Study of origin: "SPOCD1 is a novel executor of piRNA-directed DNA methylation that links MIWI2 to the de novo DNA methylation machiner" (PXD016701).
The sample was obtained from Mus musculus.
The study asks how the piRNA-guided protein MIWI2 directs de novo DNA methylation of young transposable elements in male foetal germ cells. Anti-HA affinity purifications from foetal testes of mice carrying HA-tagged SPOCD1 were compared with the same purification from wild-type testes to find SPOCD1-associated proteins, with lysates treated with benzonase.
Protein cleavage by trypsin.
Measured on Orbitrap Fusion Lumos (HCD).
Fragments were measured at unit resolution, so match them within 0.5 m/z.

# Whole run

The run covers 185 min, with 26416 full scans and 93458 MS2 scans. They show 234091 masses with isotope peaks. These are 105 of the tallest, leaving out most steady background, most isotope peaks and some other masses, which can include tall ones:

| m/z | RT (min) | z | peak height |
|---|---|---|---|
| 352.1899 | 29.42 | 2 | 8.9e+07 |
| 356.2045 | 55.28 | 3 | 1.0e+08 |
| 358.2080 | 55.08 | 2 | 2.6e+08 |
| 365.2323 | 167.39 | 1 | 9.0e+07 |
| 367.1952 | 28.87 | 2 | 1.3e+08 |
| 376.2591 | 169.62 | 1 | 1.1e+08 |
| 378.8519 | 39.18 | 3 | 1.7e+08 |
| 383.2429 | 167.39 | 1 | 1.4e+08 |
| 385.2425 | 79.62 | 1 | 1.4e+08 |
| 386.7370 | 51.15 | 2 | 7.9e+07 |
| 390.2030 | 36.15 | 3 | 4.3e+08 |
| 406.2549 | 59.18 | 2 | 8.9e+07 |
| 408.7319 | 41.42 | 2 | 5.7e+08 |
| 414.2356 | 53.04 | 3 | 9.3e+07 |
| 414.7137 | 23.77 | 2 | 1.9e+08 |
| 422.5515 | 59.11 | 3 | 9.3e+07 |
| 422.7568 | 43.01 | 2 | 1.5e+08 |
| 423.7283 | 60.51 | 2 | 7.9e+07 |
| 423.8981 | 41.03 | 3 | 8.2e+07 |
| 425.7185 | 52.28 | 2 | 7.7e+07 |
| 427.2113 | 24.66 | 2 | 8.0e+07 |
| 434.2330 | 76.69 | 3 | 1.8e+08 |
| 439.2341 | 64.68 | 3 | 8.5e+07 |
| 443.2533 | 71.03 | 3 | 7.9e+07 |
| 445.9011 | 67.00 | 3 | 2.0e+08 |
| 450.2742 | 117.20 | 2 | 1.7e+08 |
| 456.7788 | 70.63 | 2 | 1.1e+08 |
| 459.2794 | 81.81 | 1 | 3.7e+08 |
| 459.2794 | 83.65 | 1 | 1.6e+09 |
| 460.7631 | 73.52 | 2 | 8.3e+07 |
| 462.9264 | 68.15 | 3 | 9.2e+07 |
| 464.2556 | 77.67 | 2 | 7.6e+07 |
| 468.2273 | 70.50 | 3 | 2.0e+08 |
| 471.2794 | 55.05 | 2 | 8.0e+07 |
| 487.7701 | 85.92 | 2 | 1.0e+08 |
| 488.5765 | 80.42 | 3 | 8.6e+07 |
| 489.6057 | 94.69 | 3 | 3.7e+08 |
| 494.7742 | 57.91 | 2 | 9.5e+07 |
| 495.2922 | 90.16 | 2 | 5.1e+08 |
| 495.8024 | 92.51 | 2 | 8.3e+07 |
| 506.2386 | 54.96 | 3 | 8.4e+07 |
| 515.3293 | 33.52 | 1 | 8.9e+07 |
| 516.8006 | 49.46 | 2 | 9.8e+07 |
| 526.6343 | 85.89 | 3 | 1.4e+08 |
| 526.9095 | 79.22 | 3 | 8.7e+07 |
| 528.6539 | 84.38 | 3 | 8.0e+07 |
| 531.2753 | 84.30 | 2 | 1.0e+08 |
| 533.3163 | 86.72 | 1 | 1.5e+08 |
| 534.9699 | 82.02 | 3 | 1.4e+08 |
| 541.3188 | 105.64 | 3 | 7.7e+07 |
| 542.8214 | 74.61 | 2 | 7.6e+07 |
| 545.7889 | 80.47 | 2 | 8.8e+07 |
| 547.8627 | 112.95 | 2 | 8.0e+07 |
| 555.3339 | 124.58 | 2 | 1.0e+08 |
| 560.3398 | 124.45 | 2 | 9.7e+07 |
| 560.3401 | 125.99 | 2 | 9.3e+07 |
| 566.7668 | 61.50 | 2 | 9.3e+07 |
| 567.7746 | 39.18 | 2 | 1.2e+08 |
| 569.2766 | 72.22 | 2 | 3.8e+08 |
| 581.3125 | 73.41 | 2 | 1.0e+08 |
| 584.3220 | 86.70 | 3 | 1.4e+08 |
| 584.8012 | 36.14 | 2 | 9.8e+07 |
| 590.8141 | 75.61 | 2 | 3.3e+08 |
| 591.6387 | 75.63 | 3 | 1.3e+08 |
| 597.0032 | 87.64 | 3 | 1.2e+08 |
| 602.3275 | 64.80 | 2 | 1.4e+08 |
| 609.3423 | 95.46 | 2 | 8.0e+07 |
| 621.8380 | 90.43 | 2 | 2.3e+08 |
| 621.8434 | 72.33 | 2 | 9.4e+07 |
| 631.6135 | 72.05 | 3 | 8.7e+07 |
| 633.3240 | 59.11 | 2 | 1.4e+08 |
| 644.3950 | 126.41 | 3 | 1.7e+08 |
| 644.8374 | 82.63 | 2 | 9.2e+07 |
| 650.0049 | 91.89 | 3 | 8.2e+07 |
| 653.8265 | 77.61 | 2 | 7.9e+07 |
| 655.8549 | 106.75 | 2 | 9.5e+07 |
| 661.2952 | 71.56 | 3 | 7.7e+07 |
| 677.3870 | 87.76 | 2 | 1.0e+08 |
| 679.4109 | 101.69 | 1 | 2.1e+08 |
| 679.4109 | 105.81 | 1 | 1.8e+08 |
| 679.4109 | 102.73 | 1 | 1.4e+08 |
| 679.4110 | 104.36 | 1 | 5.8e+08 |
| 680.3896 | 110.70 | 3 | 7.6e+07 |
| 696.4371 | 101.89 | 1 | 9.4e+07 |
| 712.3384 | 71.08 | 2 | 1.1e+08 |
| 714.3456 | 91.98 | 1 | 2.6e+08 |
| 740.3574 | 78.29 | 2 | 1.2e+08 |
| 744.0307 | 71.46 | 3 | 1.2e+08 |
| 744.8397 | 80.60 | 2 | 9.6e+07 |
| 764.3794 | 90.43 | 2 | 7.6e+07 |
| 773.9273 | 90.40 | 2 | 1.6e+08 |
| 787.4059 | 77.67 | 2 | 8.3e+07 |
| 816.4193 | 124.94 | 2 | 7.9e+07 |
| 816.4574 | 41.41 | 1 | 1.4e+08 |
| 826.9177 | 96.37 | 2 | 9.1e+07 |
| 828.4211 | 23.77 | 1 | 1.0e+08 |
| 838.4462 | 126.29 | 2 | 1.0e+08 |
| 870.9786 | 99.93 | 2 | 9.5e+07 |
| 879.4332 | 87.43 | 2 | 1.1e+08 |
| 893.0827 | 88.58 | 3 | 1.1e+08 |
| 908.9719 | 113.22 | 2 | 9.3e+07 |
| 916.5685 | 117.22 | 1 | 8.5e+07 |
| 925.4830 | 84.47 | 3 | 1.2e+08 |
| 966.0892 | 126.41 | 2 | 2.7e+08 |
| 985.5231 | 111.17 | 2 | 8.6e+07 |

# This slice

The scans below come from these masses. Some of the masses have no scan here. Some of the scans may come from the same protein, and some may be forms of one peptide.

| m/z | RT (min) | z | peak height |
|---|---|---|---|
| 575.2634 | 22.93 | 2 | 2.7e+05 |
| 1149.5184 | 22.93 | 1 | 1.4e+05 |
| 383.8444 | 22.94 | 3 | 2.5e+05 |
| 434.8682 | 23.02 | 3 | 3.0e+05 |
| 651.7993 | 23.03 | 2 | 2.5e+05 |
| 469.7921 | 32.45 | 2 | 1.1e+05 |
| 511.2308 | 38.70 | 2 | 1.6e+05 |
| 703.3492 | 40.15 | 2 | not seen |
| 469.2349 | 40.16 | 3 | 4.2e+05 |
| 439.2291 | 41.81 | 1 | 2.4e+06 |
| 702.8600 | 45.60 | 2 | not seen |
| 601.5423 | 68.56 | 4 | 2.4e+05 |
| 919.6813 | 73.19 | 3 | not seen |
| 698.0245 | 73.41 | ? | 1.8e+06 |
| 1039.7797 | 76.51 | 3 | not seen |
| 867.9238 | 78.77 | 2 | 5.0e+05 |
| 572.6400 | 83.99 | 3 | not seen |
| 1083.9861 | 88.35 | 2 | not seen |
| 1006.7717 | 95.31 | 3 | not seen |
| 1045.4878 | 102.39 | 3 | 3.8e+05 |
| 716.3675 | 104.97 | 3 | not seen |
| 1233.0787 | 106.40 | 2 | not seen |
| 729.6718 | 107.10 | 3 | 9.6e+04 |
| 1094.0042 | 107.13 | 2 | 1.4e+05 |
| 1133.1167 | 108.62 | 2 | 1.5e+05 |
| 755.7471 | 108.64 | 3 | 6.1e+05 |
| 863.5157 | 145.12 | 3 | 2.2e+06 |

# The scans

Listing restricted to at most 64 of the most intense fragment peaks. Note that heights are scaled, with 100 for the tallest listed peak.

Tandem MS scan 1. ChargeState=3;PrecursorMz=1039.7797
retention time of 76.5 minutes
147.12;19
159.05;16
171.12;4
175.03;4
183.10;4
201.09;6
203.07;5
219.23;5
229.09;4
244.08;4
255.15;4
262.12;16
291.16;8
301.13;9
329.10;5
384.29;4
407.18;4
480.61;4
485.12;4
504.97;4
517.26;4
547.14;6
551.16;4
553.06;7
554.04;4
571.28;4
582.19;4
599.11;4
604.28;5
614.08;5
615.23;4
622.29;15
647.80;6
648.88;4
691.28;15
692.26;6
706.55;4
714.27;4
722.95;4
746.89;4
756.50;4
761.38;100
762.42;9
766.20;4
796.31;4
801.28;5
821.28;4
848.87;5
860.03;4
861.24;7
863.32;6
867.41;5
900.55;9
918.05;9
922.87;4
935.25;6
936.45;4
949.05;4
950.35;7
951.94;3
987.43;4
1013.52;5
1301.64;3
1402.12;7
Call: AGWSDSSQVSSPERDSETFNSGDSGLGDSR
Assignment confidence: highly likely
Protein: Caprin-2 (Caprin2, Q05A80)
Peak labels: 159.05 = imm W | 175.03 = y1+ | 244.08 = y2-H2O+ | 262.12 = y2+ | 517.26 = b5+ | 547.14 = y5+ | 691.28 = y7+ | 692.26 = y7+ iso1 | 761.38 = y22-H2O+++ or y22-NH3+++ | 801.28 = b8-H2O+ | 863.32 = y9+ | 900.55 = y17++ | 950.35 = y10+ | 987.43 = b10-H2O+ | 1013.52 = y19++ | 1402.12 = y27++

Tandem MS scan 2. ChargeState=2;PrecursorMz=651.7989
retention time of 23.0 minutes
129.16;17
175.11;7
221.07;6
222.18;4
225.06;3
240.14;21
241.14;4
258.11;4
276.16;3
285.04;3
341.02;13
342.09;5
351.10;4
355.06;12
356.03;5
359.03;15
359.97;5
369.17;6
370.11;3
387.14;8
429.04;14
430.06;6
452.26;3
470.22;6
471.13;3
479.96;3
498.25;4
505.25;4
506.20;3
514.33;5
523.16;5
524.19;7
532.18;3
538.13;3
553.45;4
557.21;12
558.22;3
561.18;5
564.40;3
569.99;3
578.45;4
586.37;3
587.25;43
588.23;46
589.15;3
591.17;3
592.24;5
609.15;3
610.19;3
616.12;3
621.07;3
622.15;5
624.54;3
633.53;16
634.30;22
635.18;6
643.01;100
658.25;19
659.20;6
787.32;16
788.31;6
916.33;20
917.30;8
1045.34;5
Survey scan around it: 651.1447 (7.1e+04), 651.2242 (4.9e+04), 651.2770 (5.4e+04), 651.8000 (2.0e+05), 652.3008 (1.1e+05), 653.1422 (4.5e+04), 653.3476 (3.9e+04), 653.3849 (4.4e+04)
Call: EKEEETSGHTR
Assignment confidence: almost certain
Protein: DNA mismatch repair protein Msh6 (Msh6, P54276)
Peak labels: 175.11 = y1+ | 240.14 = b2-H2O+ | 276.16 = y2+ | 359.03 = a3+ | 369.17 = b3-H2O+ | 387.14 = b3+ | 452.26 = y4-H2O+ | 470.22 = y4+ | 498.25 = b4-H2O+ | 523.16 = y9++ | 557.21 = y5+ | 558.22 = y5+ iso1 | 587.25 = y10++ | 643.01 = p-H2O++ | 658.25 = y6+ | 659.20 = y6+ iso1 | 787.32 = y7+ | 788.31 = y7+ iso1 | 916.33 = y8+ | 917.30 = y8+ iso1 | 1045.34 = y9+

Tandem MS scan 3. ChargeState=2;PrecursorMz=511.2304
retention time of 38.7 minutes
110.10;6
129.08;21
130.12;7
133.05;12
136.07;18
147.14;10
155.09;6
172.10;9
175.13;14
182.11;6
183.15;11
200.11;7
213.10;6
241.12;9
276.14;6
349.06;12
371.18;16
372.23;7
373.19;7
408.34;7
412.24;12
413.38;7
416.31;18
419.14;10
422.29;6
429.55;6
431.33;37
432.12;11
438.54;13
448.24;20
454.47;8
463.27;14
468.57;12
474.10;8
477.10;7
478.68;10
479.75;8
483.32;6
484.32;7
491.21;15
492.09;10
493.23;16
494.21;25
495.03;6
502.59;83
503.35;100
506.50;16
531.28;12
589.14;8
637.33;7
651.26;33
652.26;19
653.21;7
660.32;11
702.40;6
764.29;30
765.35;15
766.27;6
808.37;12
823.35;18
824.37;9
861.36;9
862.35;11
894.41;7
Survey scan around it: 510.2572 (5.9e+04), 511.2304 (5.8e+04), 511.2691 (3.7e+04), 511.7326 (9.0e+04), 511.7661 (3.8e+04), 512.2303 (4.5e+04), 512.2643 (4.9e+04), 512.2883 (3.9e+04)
Call: C(cam)PLC(cam)NTTR
Assignment confidence: almost certain
Protein: Beclin 1-associated autophagy-related key regulator (Atg14, Q8CDJ3)
Peak labels: 133.05 = a1+ | 175.13 = y1+ | 276.14 = y2+ | 371.18 = b3+ | 431.33 = y7++ | 491.21 = y4+ | 502.59 = p-H2O++ | 531.28 = b4+ | 651.26 = y5+ | 764.29 = y6+ | 765.35 = y6+ iso1 | 861.36 = y7+

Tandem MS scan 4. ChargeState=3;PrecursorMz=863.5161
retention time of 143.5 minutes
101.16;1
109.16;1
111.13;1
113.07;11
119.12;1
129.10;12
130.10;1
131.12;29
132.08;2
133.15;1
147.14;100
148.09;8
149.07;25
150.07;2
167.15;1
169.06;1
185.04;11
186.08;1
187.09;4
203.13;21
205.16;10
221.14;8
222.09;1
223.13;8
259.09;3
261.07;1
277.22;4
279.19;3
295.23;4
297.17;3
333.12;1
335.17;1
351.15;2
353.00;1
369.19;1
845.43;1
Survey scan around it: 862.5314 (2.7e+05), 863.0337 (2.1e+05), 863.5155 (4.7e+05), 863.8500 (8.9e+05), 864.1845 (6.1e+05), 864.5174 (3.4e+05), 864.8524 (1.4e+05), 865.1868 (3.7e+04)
Call: no confident match

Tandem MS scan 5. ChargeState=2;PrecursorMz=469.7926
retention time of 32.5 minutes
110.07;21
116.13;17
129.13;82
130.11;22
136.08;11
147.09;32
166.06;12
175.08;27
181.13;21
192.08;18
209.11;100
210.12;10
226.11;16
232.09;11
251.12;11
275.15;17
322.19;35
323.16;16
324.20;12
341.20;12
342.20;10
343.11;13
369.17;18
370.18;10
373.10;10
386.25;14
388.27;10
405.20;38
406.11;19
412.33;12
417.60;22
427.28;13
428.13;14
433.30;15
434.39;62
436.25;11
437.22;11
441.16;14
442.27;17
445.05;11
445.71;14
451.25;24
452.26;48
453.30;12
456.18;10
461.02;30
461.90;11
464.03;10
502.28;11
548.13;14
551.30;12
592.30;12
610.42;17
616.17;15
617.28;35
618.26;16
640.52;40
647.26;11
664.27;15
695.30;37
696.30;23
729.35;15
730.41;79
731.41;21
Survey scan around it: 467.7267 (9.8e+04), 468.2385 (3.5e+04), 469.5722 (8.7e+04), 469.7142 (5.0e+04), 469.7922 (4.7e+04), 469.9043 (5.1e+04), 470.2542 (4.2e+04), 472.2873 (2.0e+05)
Call: KGHDLLKK
Assignment confidence: highly likely
Protein: Centrosomal protein of 164 kDa (Cep164, Q5DU05)
Peak labels: 110.07 = imm H | 129.13 = y1-H2O+ | 147.09 = y1+ | 275.15 = y2+ | 388.27 = y3+ | 461.02 = p-H2O++ | 551.30 = b5+ | 647.26 = b6-NH3+ | 664.27 = b6+

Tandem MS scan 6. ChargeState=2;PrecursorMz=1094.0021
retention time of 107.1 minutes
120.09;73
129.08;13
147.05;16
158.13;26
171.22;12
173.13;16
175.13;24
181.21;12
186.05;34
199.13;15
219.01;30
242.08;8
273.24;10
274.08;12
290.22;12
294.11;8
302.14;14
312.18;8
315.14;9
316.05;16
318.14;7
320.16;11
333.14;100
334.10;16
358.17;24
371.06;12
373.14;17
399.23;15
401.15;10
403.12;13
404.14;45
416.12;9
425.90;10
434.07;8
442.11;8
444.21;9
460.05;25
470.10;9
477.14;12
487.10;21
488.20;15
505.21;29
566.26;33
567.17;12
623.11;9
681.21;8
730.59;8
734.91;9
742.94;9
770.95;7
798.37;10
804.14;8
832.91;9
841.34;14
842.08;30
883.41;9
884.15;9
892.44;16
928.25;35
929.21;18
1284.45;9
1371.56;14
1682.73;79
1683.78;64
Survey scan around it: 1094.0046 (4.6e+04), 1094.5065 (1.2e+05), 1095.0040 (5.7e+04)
Call: NAFATPTISLQDSC(cam)DYLDR
Assignment confidence: almost certain
Protein: Transcription elongation factor SPT6 (Supt6h, Q62383)
Peak labels: 120.09 = imm F | 158.13 = a2+ or y1-NH3+ | 175.13 = y1+ | 186.05 = b2+ | 290.22 = y2+ | 315.14 = b3-H2O+ | 316.05 = b3-NH3+ | 333.14 = b3+ | 403.12 = y3+ | 404.14 = b4+ | 477.14 = a5+ | 487.10 = b5-H2O+ | 505.21 = b5+ | 566.26 = y4+ | 567.17 = y4+ iso1 | 681.21 = y5+ | 742.94 = y12++ | 798.37 = b8-H2O+ | 832.91 = y14-H2O++ | 841.34 = y6+ | 842.08 = y14++ | 883.41 = y15-H2O++ | 892.44 = y15++ | 928.25 = y7+ or y16++ | 1284.45 = y10+ | 1371.56 = y11+ | 1682.73 = y14+ | 1683.78 = y14+ iso1

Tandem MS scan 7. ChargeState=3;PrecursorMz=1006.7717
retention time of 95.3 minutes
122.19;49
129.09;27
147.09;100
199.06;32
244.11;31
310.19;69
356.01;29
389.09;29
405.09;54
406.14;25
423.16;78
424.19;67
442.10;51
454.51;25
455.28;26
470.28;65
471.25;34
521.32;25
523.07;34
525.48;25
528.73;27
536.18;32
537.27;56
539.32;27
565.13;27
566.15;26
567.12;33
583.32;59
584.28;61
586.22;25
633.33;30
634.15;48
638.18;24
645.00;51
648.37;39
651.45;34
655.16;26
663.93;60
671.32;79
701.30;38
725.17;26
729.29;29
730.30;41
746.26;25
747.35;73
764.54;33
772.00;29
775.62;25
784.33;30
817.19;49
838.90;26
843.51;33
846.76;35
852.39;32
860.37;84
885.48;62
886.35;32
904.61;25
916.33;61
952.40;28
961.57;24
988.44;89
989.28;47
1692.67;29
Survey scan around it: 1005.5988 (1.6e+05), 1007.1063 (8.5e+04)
Call: LGHM(ox)AC(cam)MVENEC(cam)EDPSQETITFLYK
Assignment confidence: highly likely
Also possible: LGHMAC(cam)M(ox)VENEC(cam)EDPSQETITFLYK - less likely
Protein: DNA mismatch repair protein Msh6 (Msh6, P54276)
Peak labels, assuming the first: 129.09 = y1-H2O+ | 147.09 = y1+ | 310.19 = y2+ | 423.16 = y3+ | 455.28 = b4+ | 645.00 = b11++ | 663.93 = y11++ | 671.32 = y5+ | 725.17 = b12++ | 784.33 = y6+ | 817.19 = b7+ | 846.76 = b14++ | 885.48 = y7+ | 886.35 = y7+ iso1 | 916.33 = b8+ | 1692.67 = b14+

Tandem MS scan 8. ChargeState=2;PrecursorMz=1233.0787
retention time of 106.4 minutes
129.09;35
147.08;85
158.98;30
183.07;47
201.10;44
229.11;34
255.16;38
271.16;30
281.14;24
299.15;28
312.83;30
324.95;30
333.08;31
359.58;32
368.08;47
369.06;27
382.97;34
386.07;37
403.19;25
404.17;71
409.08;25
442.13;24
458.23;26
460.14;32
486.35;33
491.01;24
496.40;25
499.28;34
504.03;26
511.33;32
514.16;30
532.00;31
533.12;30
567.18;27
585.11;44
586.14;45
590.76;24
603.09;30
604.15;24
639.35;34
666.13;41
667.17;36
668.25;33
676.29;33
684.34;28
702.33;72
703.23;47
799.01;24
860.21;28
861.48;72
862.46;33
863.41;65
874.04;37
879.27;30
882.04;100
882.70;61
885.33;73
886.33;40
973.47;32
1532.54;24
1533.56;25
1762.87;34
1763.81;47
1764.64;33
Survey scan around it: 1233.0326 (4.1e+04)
Call: ASSSAQAVPPSSC(cam)DFSPGDLVWAK picked at isotope +1
Assignment confidence: highly likely
Protein: DNA mismatch repair protein Msh6 (Msh6, P54276)
Peak labels: 129.09 = y1-H2O+ | 147.08 = y1+ | 333.08 = b4+ | 386.07 = b5-H2O+ or y3-H2O+ | 404.17 = y3+ or b5+ | 514.16 = b6-H2O+ | 586.14 = b7-NH3+ | 603.09 = b7+ | 684.34 = b8-H2O+ | 702.33 = b8+ | 882.04 = y16++ | 885.33 = y8+ | 886.33 = y8+ iso1 | 1762.87 = y16+

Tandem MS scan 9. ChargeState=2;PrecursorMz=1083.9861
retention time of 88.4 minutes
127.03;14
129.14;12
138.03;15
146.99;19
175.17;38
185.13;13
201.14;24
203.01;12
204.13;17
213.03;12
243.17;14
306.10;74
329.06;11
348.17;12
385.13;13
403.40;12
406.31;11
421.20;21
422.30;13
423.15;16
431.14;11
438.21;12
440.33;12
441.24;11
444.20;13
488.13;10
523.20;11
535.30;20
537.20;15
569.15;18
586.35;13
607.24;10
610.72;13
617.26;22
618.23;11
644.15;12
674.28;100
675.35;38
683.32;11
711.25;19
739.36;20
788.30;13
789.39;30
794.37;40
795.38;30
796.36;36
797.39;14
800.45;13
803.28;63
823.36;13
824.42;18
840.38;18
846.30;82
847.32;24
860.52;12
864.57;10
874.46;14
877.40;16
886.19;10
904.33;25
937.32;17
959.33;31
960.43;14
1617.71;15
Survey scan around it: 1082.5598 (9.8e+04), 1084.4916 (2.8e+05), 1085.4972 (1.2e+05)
Call: TTEAM(ox)GTGSGEGLLGDGPVDMR
Assignment confidence: almost certain
Protein: Transcriptional repressor p66 alpha (Gatad2a, Q8CHY6)
Peak labels: 175.17 = y1+ | 185.13 = b2-H2O+ | 203.01 = b2+ | 306.10 = y2+ | 385.13 = b4-H2O+ | 421.20 = y3+ | 607.24 = b6+ | 617.26 = y5+ | 618.23 = y5+ iso1 | 674.28 = y6+ | 675.35 = y6+ iso1 | 789.39 = y7+ | 800.45 = y17-H2O++ | 846.30 = y8+ | 847.32 = y8+ iso1 | 959.33 = y9+ | 960.43 = y9+ iso1 | 1617.71 = y17+

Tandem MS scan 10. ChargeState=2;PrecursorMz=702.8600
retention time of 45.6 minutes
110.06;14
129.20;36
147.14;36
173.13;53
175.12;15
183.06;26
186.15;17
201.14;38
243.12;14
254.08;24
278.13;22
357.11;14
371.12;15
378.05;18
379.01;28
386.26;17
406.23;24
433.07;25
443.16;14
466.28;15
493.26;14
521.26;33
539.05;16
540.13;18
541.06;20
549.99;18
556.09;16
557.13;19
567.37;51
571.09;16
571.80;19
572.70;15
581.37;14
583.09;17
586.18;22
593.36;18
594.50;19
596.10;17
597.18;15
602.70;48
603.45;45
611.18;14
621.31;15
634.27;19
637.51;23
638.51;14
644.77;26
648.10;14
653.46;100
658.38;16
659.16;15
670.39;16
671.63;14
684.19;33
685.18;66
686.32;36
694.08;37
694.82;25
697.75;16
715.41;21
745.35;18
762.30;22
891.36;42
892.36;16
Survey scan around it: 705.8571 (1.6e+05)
Call: VTANQEQIDKMK
Assignment confidence: almost certain
Protein: X-ray repair cross-complementing protein 6 (Xrcc6, P23475)
Peak labels: 147.14 = y1+ | 173.13 = a2+ | 183.06 = b2-H2O+ | 201.14 = b2+ | 254.08 = b3-H2O+ | 278.13 = y2+ | 386.26 = b4+ | 406.23 = y3+ | 521.26 = y4+ | 567.37 = y9++ | 602.70 = y10++ | 634.27 = y5+ | 653.46 = y11++ | 694.08 = p-H2O++ | 745.35 = y6-NH3+ | 762.30 = y6+ | 891.36 = y7+ | 892.36 = y7+ iso1

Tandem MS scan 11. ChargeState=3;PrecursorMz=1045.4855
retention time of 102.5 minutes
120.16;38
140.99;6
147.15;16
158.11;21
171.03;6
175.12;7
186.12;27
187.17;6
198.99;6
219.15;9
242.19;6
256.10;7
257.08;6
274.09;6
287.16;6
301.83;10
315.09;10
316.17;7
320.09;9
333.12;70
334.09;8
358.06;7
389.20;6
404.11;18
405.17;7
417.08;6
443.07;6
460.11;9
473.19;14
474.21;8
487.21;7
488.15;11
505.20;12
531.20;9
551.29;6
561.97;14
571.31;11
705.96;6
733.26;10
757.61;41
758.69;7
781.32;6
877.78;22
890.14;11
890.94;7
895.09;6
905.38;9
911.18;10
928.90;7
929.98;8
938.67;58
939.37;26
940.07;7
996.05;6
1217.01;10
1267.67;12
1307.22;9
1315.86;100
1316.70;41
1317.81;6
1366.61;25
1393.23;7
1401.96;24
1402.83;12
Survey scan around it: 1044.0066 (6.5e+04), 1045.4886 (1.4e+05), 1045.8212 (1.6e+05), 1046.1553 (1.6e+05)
Relative to scan 6, this peptide measures about 947.45 Da heavier. Recurring here: that scan's b2+, b3+, b4+, b5+ and y1+. Shifted by that mass, divided by the ion's charge: scan 6's y14++ to 1315.86 (y23++ here), y15++ to 1366.61 (y24++ here).
Call: NAFATPTISLQDSC(cam)DYLDRGQPTSSFSR
Assignment confidence: highly likely
Protein: Transcription elongation factor SPT6 (Supt6h, Q62383)
Peak labels: 120.16 = imm F | 158.11 = a2+ or y1-NH3+ | 175.12 = y1+ | 186.12 = b2+ | 301.83 = b6++ | 315.09 = b3-H2O+ | 333.12 = b3+ | 404.11 = b4+ | 405.17 = b4+ iso1 | 487.21 = b5-H2O+ | 488.15 = b5-NH3+ | 505.20 = b5+ | 561.97 = y10++ | 757.61 = y13++ | 781.32 = y7+ | 877.78 = y23+++ | 895.09 = y15++ | 911.18 = y24+++ | 938.67 = y16++ | 996.05 = y17++ | 1217.01 = y21++ or b22-H2O++ | 1315.86 = y23++ | 1366.61 = y24++ | 1401.96 = y25++

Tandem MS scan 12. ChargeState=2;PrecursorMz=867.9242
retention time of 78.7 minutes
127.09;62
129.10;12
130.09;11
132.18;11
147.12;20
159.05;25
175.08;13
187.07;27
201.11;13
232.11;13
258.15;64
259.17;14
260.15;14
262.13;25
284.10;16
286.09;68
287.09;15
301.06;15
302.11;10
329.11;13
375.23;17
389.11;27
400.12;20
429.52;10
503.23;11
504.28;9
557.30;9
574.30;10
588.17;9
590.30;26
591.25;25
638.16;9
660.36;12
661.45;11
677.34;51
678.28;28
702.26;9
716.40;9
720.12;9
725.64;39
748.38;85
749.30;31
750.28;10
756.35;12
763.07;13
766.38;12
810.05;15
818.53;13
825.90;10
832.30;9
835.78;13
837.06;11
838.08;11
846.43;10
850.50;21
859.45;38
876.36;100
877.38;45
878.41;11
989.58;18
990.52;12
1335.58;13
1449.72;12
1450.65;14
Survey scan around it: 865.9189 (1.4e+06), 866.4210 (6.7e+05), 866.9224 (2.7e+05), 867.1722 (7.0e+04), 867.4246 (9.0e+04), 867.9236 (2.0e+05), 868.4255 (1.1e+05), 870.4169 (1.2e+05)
Call: VWNN(deam)GSSLQASSQLSR
Assignment confidence: highly likely
Protein: Transcriptional repressor p66 alpha (Gatad2a, Q8CHY6)
Peak labels: 159.05 = imm W | 175.08 = y1+ | 258.15 = a2+ | 262.13 = y2+ | 286.09 = b2+ | 375.23 = y3+ | 400.12 = b3+ | 503.23 = y4+ | 590.30 = y5+ | 677.34 = y6+ | 678.28 = y6+ iso1 | 725.64 = y14++ | 748.38 = y7+ | 749.30 = y7+ iso1 | 818.53 = y15++ | 876.36 = y8+ | 877.38 = y8+ iso1 | 989.58 = y9+ | 990.52 = y9+ iso1 | 1335.58 = y13+ | 1449.72 = y14+ | 1450.65 = y14+ iso1

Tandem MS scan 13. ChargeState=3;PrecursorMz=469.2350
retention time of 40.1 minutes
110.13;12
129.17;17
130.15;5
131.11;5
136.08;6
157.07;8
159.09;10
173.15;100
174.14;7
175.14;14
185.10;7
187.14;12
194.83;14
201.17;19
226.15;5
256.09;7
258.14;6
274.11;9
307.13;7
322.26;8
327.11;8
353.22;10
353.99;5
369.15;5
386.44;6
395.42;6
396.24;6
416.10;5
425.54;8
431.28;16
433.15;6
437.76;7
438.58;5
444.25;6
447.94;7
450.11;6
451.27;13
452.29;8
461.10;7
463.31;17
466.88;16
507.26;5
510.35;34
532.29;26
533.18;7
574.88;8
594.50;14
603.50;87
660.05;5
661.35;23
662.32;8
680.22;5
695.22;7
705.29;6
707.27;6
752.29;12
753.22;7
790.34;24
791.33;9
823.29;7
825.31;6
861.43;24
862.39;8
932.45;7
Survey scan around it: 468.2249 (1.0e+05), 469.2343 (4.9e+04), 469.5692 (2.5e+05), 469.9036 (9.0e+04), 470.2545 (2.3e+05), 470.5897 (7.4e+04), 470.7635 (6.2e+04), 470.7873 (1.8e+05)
Call: SLGESAAEEGTAKR
Assignment confidence: almost certain
Protein: Ribonuclease P protein subunit p25 (Rpp25, Q91WE3)
Peak labels: 157.07 = y1-H2O+ | 173.15 = a2+ | 175.14 = y1+ | 201.17 = b2+ | 258.14 = b3+ | 369.15 = b4-H2O+ | 431.28 = y8++ | 437.76 = b9++ | 463.31 = p-H2O+++ | 466.88 = y9++ | 510.35 = y10++ | 532.29 = y5+ | 533.18 = y5+ iso1 | 574.88 = y11++ | 594.50 = y12-H2O++ | 603.50 = y12++ | 660.05 = y13++ | 661.35 = y6+ | 662.32 = y6+ iso1 | 790.34 = y7+ | 791.33 = y7+ iso1 | 861.43 = y8+ | 862.39 = y8+ iso1 | 932.45 = y9+

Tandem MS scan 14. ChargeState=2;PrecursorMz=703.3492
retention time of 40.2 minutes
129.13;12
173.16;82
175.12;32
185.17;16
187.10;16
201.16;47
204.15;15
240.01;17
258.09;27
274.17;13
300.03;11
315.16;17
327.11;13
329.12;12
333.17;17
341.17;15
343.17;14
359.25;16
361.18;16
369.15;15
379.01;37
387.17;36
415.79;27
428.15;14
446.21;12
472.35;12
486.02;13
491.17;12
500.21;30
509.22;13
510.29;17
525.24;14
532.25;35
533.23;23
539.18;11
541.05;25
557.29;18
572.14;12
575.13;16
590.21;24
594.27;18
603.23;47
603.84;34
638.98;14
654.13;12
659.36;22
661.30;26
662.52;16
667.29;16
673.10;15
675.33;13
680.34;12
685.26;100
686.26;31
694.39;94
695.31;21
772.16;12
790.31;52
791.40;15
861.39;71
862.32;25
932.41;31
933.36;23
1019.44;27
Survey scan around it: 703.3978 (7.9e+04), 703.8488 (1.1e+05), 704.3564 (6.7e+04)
The same neutral mass as scan 13, at another charge and at about the same time. The peaks in common include that scan's y1+, y5+, y6+, y7+, y8+, y9+, y10++ and y12++.
Call: SLGESAAEEGTAKR
Assignment confidence: almost certain
Protein: Ribonuclease P protein subunit p25 (Rpp25, Q91WE3)
Peak labels: 173.16 = a2+ | 175.12 = y1+ | 201.16 = b2+ | 240.01 = b3-H2O+ | 258.09 = b3+ | 369.15 = b4-H2O+ | 387.17 = b4+ | 446.21 = a5+ | 510.29 = y10++ | 532.25 = y5+ | 603.23 = y12++ | 661.30 = y6+ | 694.39 = p-H2O++ | 790.31 = y7+ | 791.40 = y7+ iso1 | 861.39 = y8+ | 862.32 = y8+ iso1 | 932.41 = y9+ | 933.36 = y9+ iso1 | 1019.44 = y10+

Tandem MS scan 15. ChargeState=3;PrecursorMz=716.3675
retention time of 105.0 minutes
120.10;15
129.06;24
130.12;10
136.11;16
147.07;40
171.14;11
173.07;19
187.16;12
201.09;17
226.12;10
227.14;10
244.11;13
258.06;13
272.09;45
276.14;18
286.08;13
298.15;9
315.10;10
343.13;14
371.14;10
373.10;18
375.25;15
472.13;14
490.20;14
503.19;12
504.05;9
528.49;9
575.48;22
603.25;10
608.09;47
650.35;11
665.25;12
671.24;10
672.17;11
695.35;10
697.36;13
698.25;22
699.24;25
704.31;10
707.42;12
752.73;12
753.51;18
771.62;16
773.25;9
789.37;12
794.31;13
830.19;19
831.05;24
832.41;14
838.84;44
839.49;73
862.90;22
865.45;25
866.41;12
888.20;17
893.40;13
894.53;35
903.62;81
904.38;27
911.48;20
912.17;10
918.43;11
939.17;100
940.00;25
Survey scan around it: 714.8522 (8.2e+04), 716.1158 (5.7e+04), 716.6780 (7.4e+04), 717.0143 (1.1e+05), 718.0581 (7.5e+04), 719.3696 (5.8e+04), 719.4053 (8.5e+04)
Call: no reliable match

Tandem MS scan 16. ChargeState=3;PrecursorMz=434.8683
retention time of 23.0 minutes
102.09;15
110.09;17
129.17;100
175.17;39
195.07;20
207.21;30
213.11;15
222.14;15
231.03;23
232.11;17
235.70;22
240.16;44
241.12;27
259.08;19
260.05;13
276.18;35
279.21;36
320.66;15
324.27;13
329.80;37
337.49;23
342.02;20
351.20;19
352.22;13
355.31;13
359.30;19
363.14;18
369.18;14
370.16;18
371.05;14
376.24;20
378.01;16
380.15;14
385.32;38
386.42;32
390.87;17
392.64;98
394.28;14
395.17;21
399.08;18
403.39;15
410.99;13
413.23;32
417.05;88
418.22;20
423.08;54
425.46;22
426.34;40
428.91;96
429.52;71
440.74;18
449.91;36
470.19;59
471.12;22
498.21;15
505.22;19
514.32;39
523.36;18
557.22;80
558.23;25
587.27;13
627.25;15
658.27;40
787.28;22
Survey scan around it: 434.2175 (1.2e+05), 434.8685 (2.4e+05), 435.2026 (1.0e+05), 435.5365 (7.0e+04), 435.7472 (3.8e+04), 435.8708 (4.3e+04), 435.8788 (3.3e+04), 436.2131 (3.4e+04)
Same neutral mass as scan 2, at another charge and at about the same time. Shared peaks include that scan's y1+, y2+, y4+, y5+, y6+, y7+, y9++ and y10++.
Call: EKEEETSGHTR
Assignment confidence: almost certain
Protein: DNA mismatch repair protein Msh6 (Msh6, P54276)
Peak labels: 102.09 = a1+ | 110.09 = imm H | 175.17 = y1+ | 207.21 = y3++ | 235.70 = y4++ | 240.16 = b2-H2O+ | 259.08 = y2-NH3+ or b4++ | 276.18 = y2+ | 279.21 = y5++ | 329.80 = y6++ | 369.18 = b3-H2O+ | 370.16 = b3-NH3+ | 394.28 = y7++ | 395.17 = y3-H2O+ | 413.23 = y3+ | 417.05 = b7++ | 428.91 = p-H2O+++ | 470.19 = y4+ | 471.12 = y4+ iso1 | 498.21 = b4-H2O+ | 505.22 = b9-H2O++ | 514.32 = b9++ | 523.36 = y9++ | 557.22 = y5+ | 558.23 = y5+ iso1 | 587.27 = y10++ | 627.25 = b5-H2O+ | 658.27 = y6+ | 787.28 = y7+

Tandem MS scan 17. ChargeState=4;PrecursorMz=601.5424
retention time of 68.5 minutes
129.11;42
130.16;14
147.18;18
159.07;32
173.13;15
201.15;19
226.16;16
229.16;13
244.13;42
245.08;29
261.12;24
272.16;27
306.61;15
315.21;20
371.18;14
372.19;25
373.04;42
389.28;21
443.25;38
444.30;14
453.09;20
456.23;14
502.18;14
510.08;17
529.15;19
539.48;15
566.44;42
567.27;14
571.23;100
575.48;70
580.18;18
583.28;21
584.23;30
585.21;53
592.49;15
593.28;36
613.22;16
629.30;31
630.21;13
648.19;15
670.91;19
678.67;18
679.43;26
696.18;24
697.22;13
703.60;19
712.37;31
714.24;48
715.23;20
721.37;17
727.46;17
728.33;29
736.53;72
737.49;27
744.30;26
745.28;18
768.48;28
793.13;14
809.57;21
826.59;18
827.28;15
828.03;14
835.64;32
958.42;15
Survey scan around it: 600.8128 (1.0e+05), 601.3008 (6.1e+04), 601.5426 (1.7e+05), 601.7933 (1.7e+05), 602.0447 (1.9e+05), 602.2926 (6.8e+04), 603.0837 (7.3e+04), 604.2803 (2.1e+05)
Call: TRQENDM(ox)VDSGPQWEAVLRR
Assignment confidence: about even
Also possible: ATALEPEDQDLWEEEGVLMVK picked at isotope +1 - less likely
Protein: Band 4.1-like protein 4A (Epb41l4a, P52963), if the peptide is right
Peak labels, assuming the first: 159.07 = imm W | 315.21 = b5++ | 373.04 = b6++ | 592.49 = y15+++ | 629.30 = b5+ | 630.21 = b5+ iso1 | 744.30 = b6+

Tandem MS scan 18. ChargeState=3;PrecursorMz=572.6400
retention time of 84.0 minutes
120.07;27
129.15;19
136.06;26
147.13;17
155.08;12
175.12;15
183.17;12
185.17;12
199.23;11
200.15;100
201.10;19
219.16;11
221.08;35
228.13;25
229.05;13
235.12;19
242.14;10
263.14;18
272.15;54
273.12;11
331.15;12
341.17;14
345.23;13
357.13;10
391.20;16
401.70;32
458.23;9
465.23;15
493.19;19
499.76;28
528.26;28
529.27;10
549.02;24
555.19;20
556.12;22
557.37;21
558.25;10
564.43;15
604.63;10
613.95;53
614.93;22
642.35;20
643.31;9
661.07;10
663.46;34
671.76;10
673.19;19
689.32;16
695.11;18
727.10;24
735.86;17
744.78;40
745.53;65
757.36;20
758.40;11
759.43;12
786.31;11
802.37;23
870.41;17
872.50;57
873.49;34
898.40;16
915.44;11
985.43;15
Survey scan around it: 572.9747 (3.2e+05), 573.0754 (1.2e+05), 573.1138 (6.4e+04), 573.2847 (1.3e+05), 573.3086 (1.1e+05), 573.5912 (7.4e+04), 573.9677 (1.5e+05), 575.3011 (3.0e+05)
Call: NIYVLQDLDNPGAKR
Assignment confidence: almost certain
Protein: X-ray repair cross-complementing protein 6 (Xrcc6, P23475)
Peak labels: 136.06 = imm Y | 175.12 = y1+ | 200.15 = a2+ | 228.13 = b2+ | 391.20 = b3+ | 493.19 = y9++ | 528.26 = y5+ | 529.27 = y5+ iso1 | 613.95 = y11++ | 642.35 = y6+ | 663.46 = y12++ | 671.76 = b12++ | 744.78 = y13++ | 757.36 = y7+ | 758.40 = y7+ iso1 | 870.41 = y8+ | 985.43 = y9+

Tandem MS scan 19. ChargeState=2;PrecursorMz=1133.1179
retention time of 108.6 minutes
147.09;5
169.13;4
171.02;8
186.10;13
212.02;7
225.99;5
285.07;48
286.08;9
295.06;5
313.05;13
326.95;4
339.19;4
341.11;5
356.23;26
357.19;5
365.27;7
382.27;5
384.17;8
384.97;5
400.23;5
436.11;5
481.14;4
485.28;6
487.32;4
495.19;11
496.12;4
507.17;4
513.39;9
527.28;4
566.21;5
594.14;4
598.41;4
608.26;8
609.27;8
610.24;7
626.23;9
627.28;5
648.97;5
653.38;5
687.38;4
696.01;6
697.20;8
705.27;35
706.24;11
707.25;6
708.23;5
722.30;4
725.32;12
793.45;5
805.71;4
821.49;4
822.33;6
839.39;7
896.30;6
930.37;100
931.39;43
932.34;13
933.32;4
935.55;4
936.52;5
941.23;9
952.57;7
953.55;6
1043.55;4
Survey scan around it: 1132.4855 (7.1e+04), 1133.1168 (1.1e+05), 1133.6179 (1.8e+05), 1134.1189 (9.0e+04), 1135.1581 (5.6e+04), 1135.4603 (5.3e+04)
Call: VANVPNTSLLVNIPQPTAASMK
Assignment confidence: almost certain
Protein: Transcriptional repressor p66 alpha (Gatad2a, Q8CHY6)
Peak labels: 147.09 = y1+ | 171.02 = b2+ | 285.07 = b3+ | 356.23 = a4+ | 384.17 = b4+ | 436.11 = y4+ | 481.14 = b5+ | 507.17 = y5+ | 608.26 = y6+ | 705.27 = y7+ | 706.24 = y7+ iso1 | 930.37 = y9+ | 931.39 = y9+ iso1 | 941.23 = y18++ | 1043.55 = y10+

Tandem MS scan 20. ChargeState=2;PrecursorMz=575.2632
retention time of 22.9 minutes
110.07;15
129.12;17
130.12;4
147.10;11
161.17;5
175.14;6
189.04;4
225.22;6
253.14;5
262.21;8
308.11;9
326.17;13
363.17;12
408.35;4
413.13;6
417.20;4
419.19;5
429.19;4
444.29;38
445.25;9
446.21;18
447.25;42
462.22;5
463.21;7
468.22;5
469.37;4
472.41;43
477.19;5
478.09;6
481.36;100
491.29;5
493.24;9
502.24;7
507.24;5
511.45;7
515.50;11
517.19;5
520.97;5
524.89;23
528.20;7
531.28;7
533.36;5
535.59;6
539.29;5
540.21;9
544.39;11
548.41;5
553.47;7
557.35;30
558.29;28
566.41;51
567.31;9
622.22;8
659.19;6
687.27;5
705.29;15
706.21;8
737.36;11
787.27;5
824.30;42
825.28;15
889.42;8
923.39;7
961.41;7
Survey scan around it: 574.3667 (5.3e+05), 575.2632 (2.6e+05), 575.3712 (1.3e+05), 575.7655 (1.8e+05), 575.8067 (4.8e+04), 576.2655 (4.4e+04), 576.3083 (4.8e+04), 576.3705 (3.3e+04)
Call: TSHSDMKSEK
Assignment confidence: almost certain
Protein: Transcriptional repressor p66 alpha (Gatad2a, Q8CHY6)
Peak labels: 110.07 = imm H | 129.12 = y1-H2O+ | 147.10 = y1+ | 161.17 = a2+ | 189.04 = b2+ | 308.11 = b3-H2O+ | 326.17 = b3+ | 363.17 = y3+ | 413.13 = b4+ | 472.41 = y8-H2O++ | 481.36 = y8++ | 491.29 = y4+ | 524.89 = y9++ | 528.20 = b5+ | 566.41 = p-H2O++ | 622.22 = y5+ | 659.19 = b6+ | 737.36 = y6+ | 787.27 = b7+ | 824.30 = y7+ | 825.28 = y7+ iso1 | 961.41 = y8+

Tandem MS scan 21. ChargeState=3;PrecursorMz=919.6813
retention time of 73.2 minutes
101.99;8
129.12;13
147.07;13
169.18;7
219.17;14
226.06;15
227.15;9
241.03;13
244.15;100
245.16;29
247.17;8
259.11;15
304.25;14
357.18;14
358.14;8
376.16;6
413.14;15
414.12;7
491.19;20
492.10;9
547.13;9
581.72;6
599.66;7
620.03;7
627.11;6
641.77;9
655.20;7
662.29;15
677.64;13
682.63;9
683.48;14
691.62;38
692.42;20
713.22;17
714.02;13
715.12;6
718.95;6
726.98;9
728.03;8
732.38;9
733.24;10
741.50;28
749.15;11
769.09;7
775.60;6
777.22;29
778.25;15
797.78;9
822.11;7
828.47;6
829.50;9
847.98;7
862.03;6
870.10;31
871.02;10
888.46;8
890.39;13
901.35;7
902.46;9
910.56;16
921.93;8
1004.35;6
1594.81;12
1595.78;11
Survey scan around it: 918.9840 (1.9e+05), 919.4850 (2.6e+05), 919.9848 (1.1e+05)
Call: FVEEEDDDEEEEEENLDDQDER
Assignment confidence: highly likely
Protein: Transcription elongation factor SPT6 (Supt6h, Q62383)
Peak labels: 219.17 = a2+ | 244.15 = b4-H2O++ | 247.17 = b2+ | 304.25 = y2+ | 376.16 = b3+ | 547.13 = y4+ | 662.29 = y5+ | 749.15 = b6+ | 777.22 = y6+ | 778.25 = y6+ iso1 | 890.39 = y7+ | 1004.35 = y8+

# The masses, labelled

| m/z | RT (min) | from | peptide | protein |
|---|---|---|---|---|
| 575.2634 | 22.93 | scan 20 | TSHSDMKSEK | Gatad2a |
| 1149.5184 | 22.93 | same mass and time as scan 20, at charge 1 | TSHSDMKSEK | Gatad2a |
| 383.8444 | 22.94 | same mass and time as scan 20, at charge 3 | TSHSDMKSEK | Gatad2a |
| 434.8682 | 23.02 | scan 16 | EKEEETSGHTR | Msh6 |
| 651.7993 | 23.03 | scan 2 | EKEEETSGHTR | Msh6 |
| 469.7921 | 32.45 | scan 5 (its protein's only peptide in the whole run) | KGHDLLKK | Cep164 (rests on one peptide) |
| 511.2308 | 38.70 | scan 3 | C(cam)PLC(cam)NTTR | Atg14 |
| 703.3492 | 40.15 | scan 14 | SLGESAAEEGTAKR | Rpp25 |
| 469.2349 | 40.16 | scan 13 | SLGESAAEEGTAKR | Rpp25 |
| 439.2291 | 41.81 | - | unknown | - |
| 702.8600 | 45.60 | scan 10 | VTANQEQIDKMK | Xrcc6 |
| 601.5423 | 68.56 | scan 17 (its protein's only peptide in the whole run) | TRQENDM(ox)VDSGPQWEAVLRR (uncertain) | Epb41l4a, if the peptide is right (rests on one peptide) |
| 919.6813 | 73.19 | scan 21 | FVEEEDDDEEEEEENLDDQDER | Supt6h |
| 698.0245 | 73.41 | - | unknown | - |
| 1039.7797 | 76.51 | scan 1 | AGWSDSSQVSSPERDSETFNSGDSGLGDSR | Caprin2 |
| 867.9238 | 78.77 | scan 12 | VWNN(deam)GSSLQASSQLSR | Gatad2a |
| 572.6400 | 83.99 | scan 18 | NIYVLQDLDNPGAKR | Xrcc6 |
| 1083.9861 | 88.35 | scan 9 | TTEAM(ox)GTGSGEGLLGDGPVDMR | Gatad2a |
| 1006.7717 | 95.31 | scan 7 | LGHM(ox)AC(cam)MVENEC(cam)EDPSQETITFLYK (site uncertain) | Msh6 |
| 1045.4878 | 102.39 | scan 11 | NAFATPTISLQDSC(cam)DYLDRGQPTSSFSR | Supt6h |
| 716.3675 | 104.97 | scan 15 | unknown | - |
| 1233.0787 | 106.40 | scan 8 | ASSSAQAVPPSSC(cam)DFSPGDLVWAK picked at isotope +1 | Msh6 |
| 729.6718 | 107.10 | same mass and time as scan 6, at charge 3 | NAFATPTISLQDSC(cam)DYLDR | Supt6h |
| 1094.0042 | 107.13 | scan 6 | NAFATPTISLQDSC(cam)DYLDR | Supt6h |
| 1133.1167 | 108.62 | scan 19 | VANVPNTSLLVNIPQPTAASMK | Gatad2a |
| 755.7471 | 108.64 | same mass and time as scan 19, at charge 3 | VANVPNTSLLVNIPQPTAASMK | Gatad2a |
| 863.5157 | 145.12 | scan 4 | unknown | - |

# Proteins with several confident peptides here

- Scans 2, 7, 8 and 16: 3 peptides of DNA mismatch repair protein Msh6 (Msh6, P54276). These scans cover residues 76-99, 543-553 and 1262-1286 of its 1358 residues.
- Scans 6, 11 and 21: 3 peptides of Transcription elongation factor SPT6 (Supt6h, Q62383). These scans cover residues 30-51 and 323-350 of its 1726 residues.
- Scans 9, 12, 19 and 20: 4 peptides of Transcriptional repressor p66 alpha (Gatad2a, Q8CHY6). These scans cover residues 61-92, 289-310 and 514-529 of its 629 residues.
- Scans 10 and 18: 2 peptides of X-ray repair cross-complementing protein 6 (Xrcc6, P23475). These scans cover residues 99-113 and 450-461 of its 608 residues.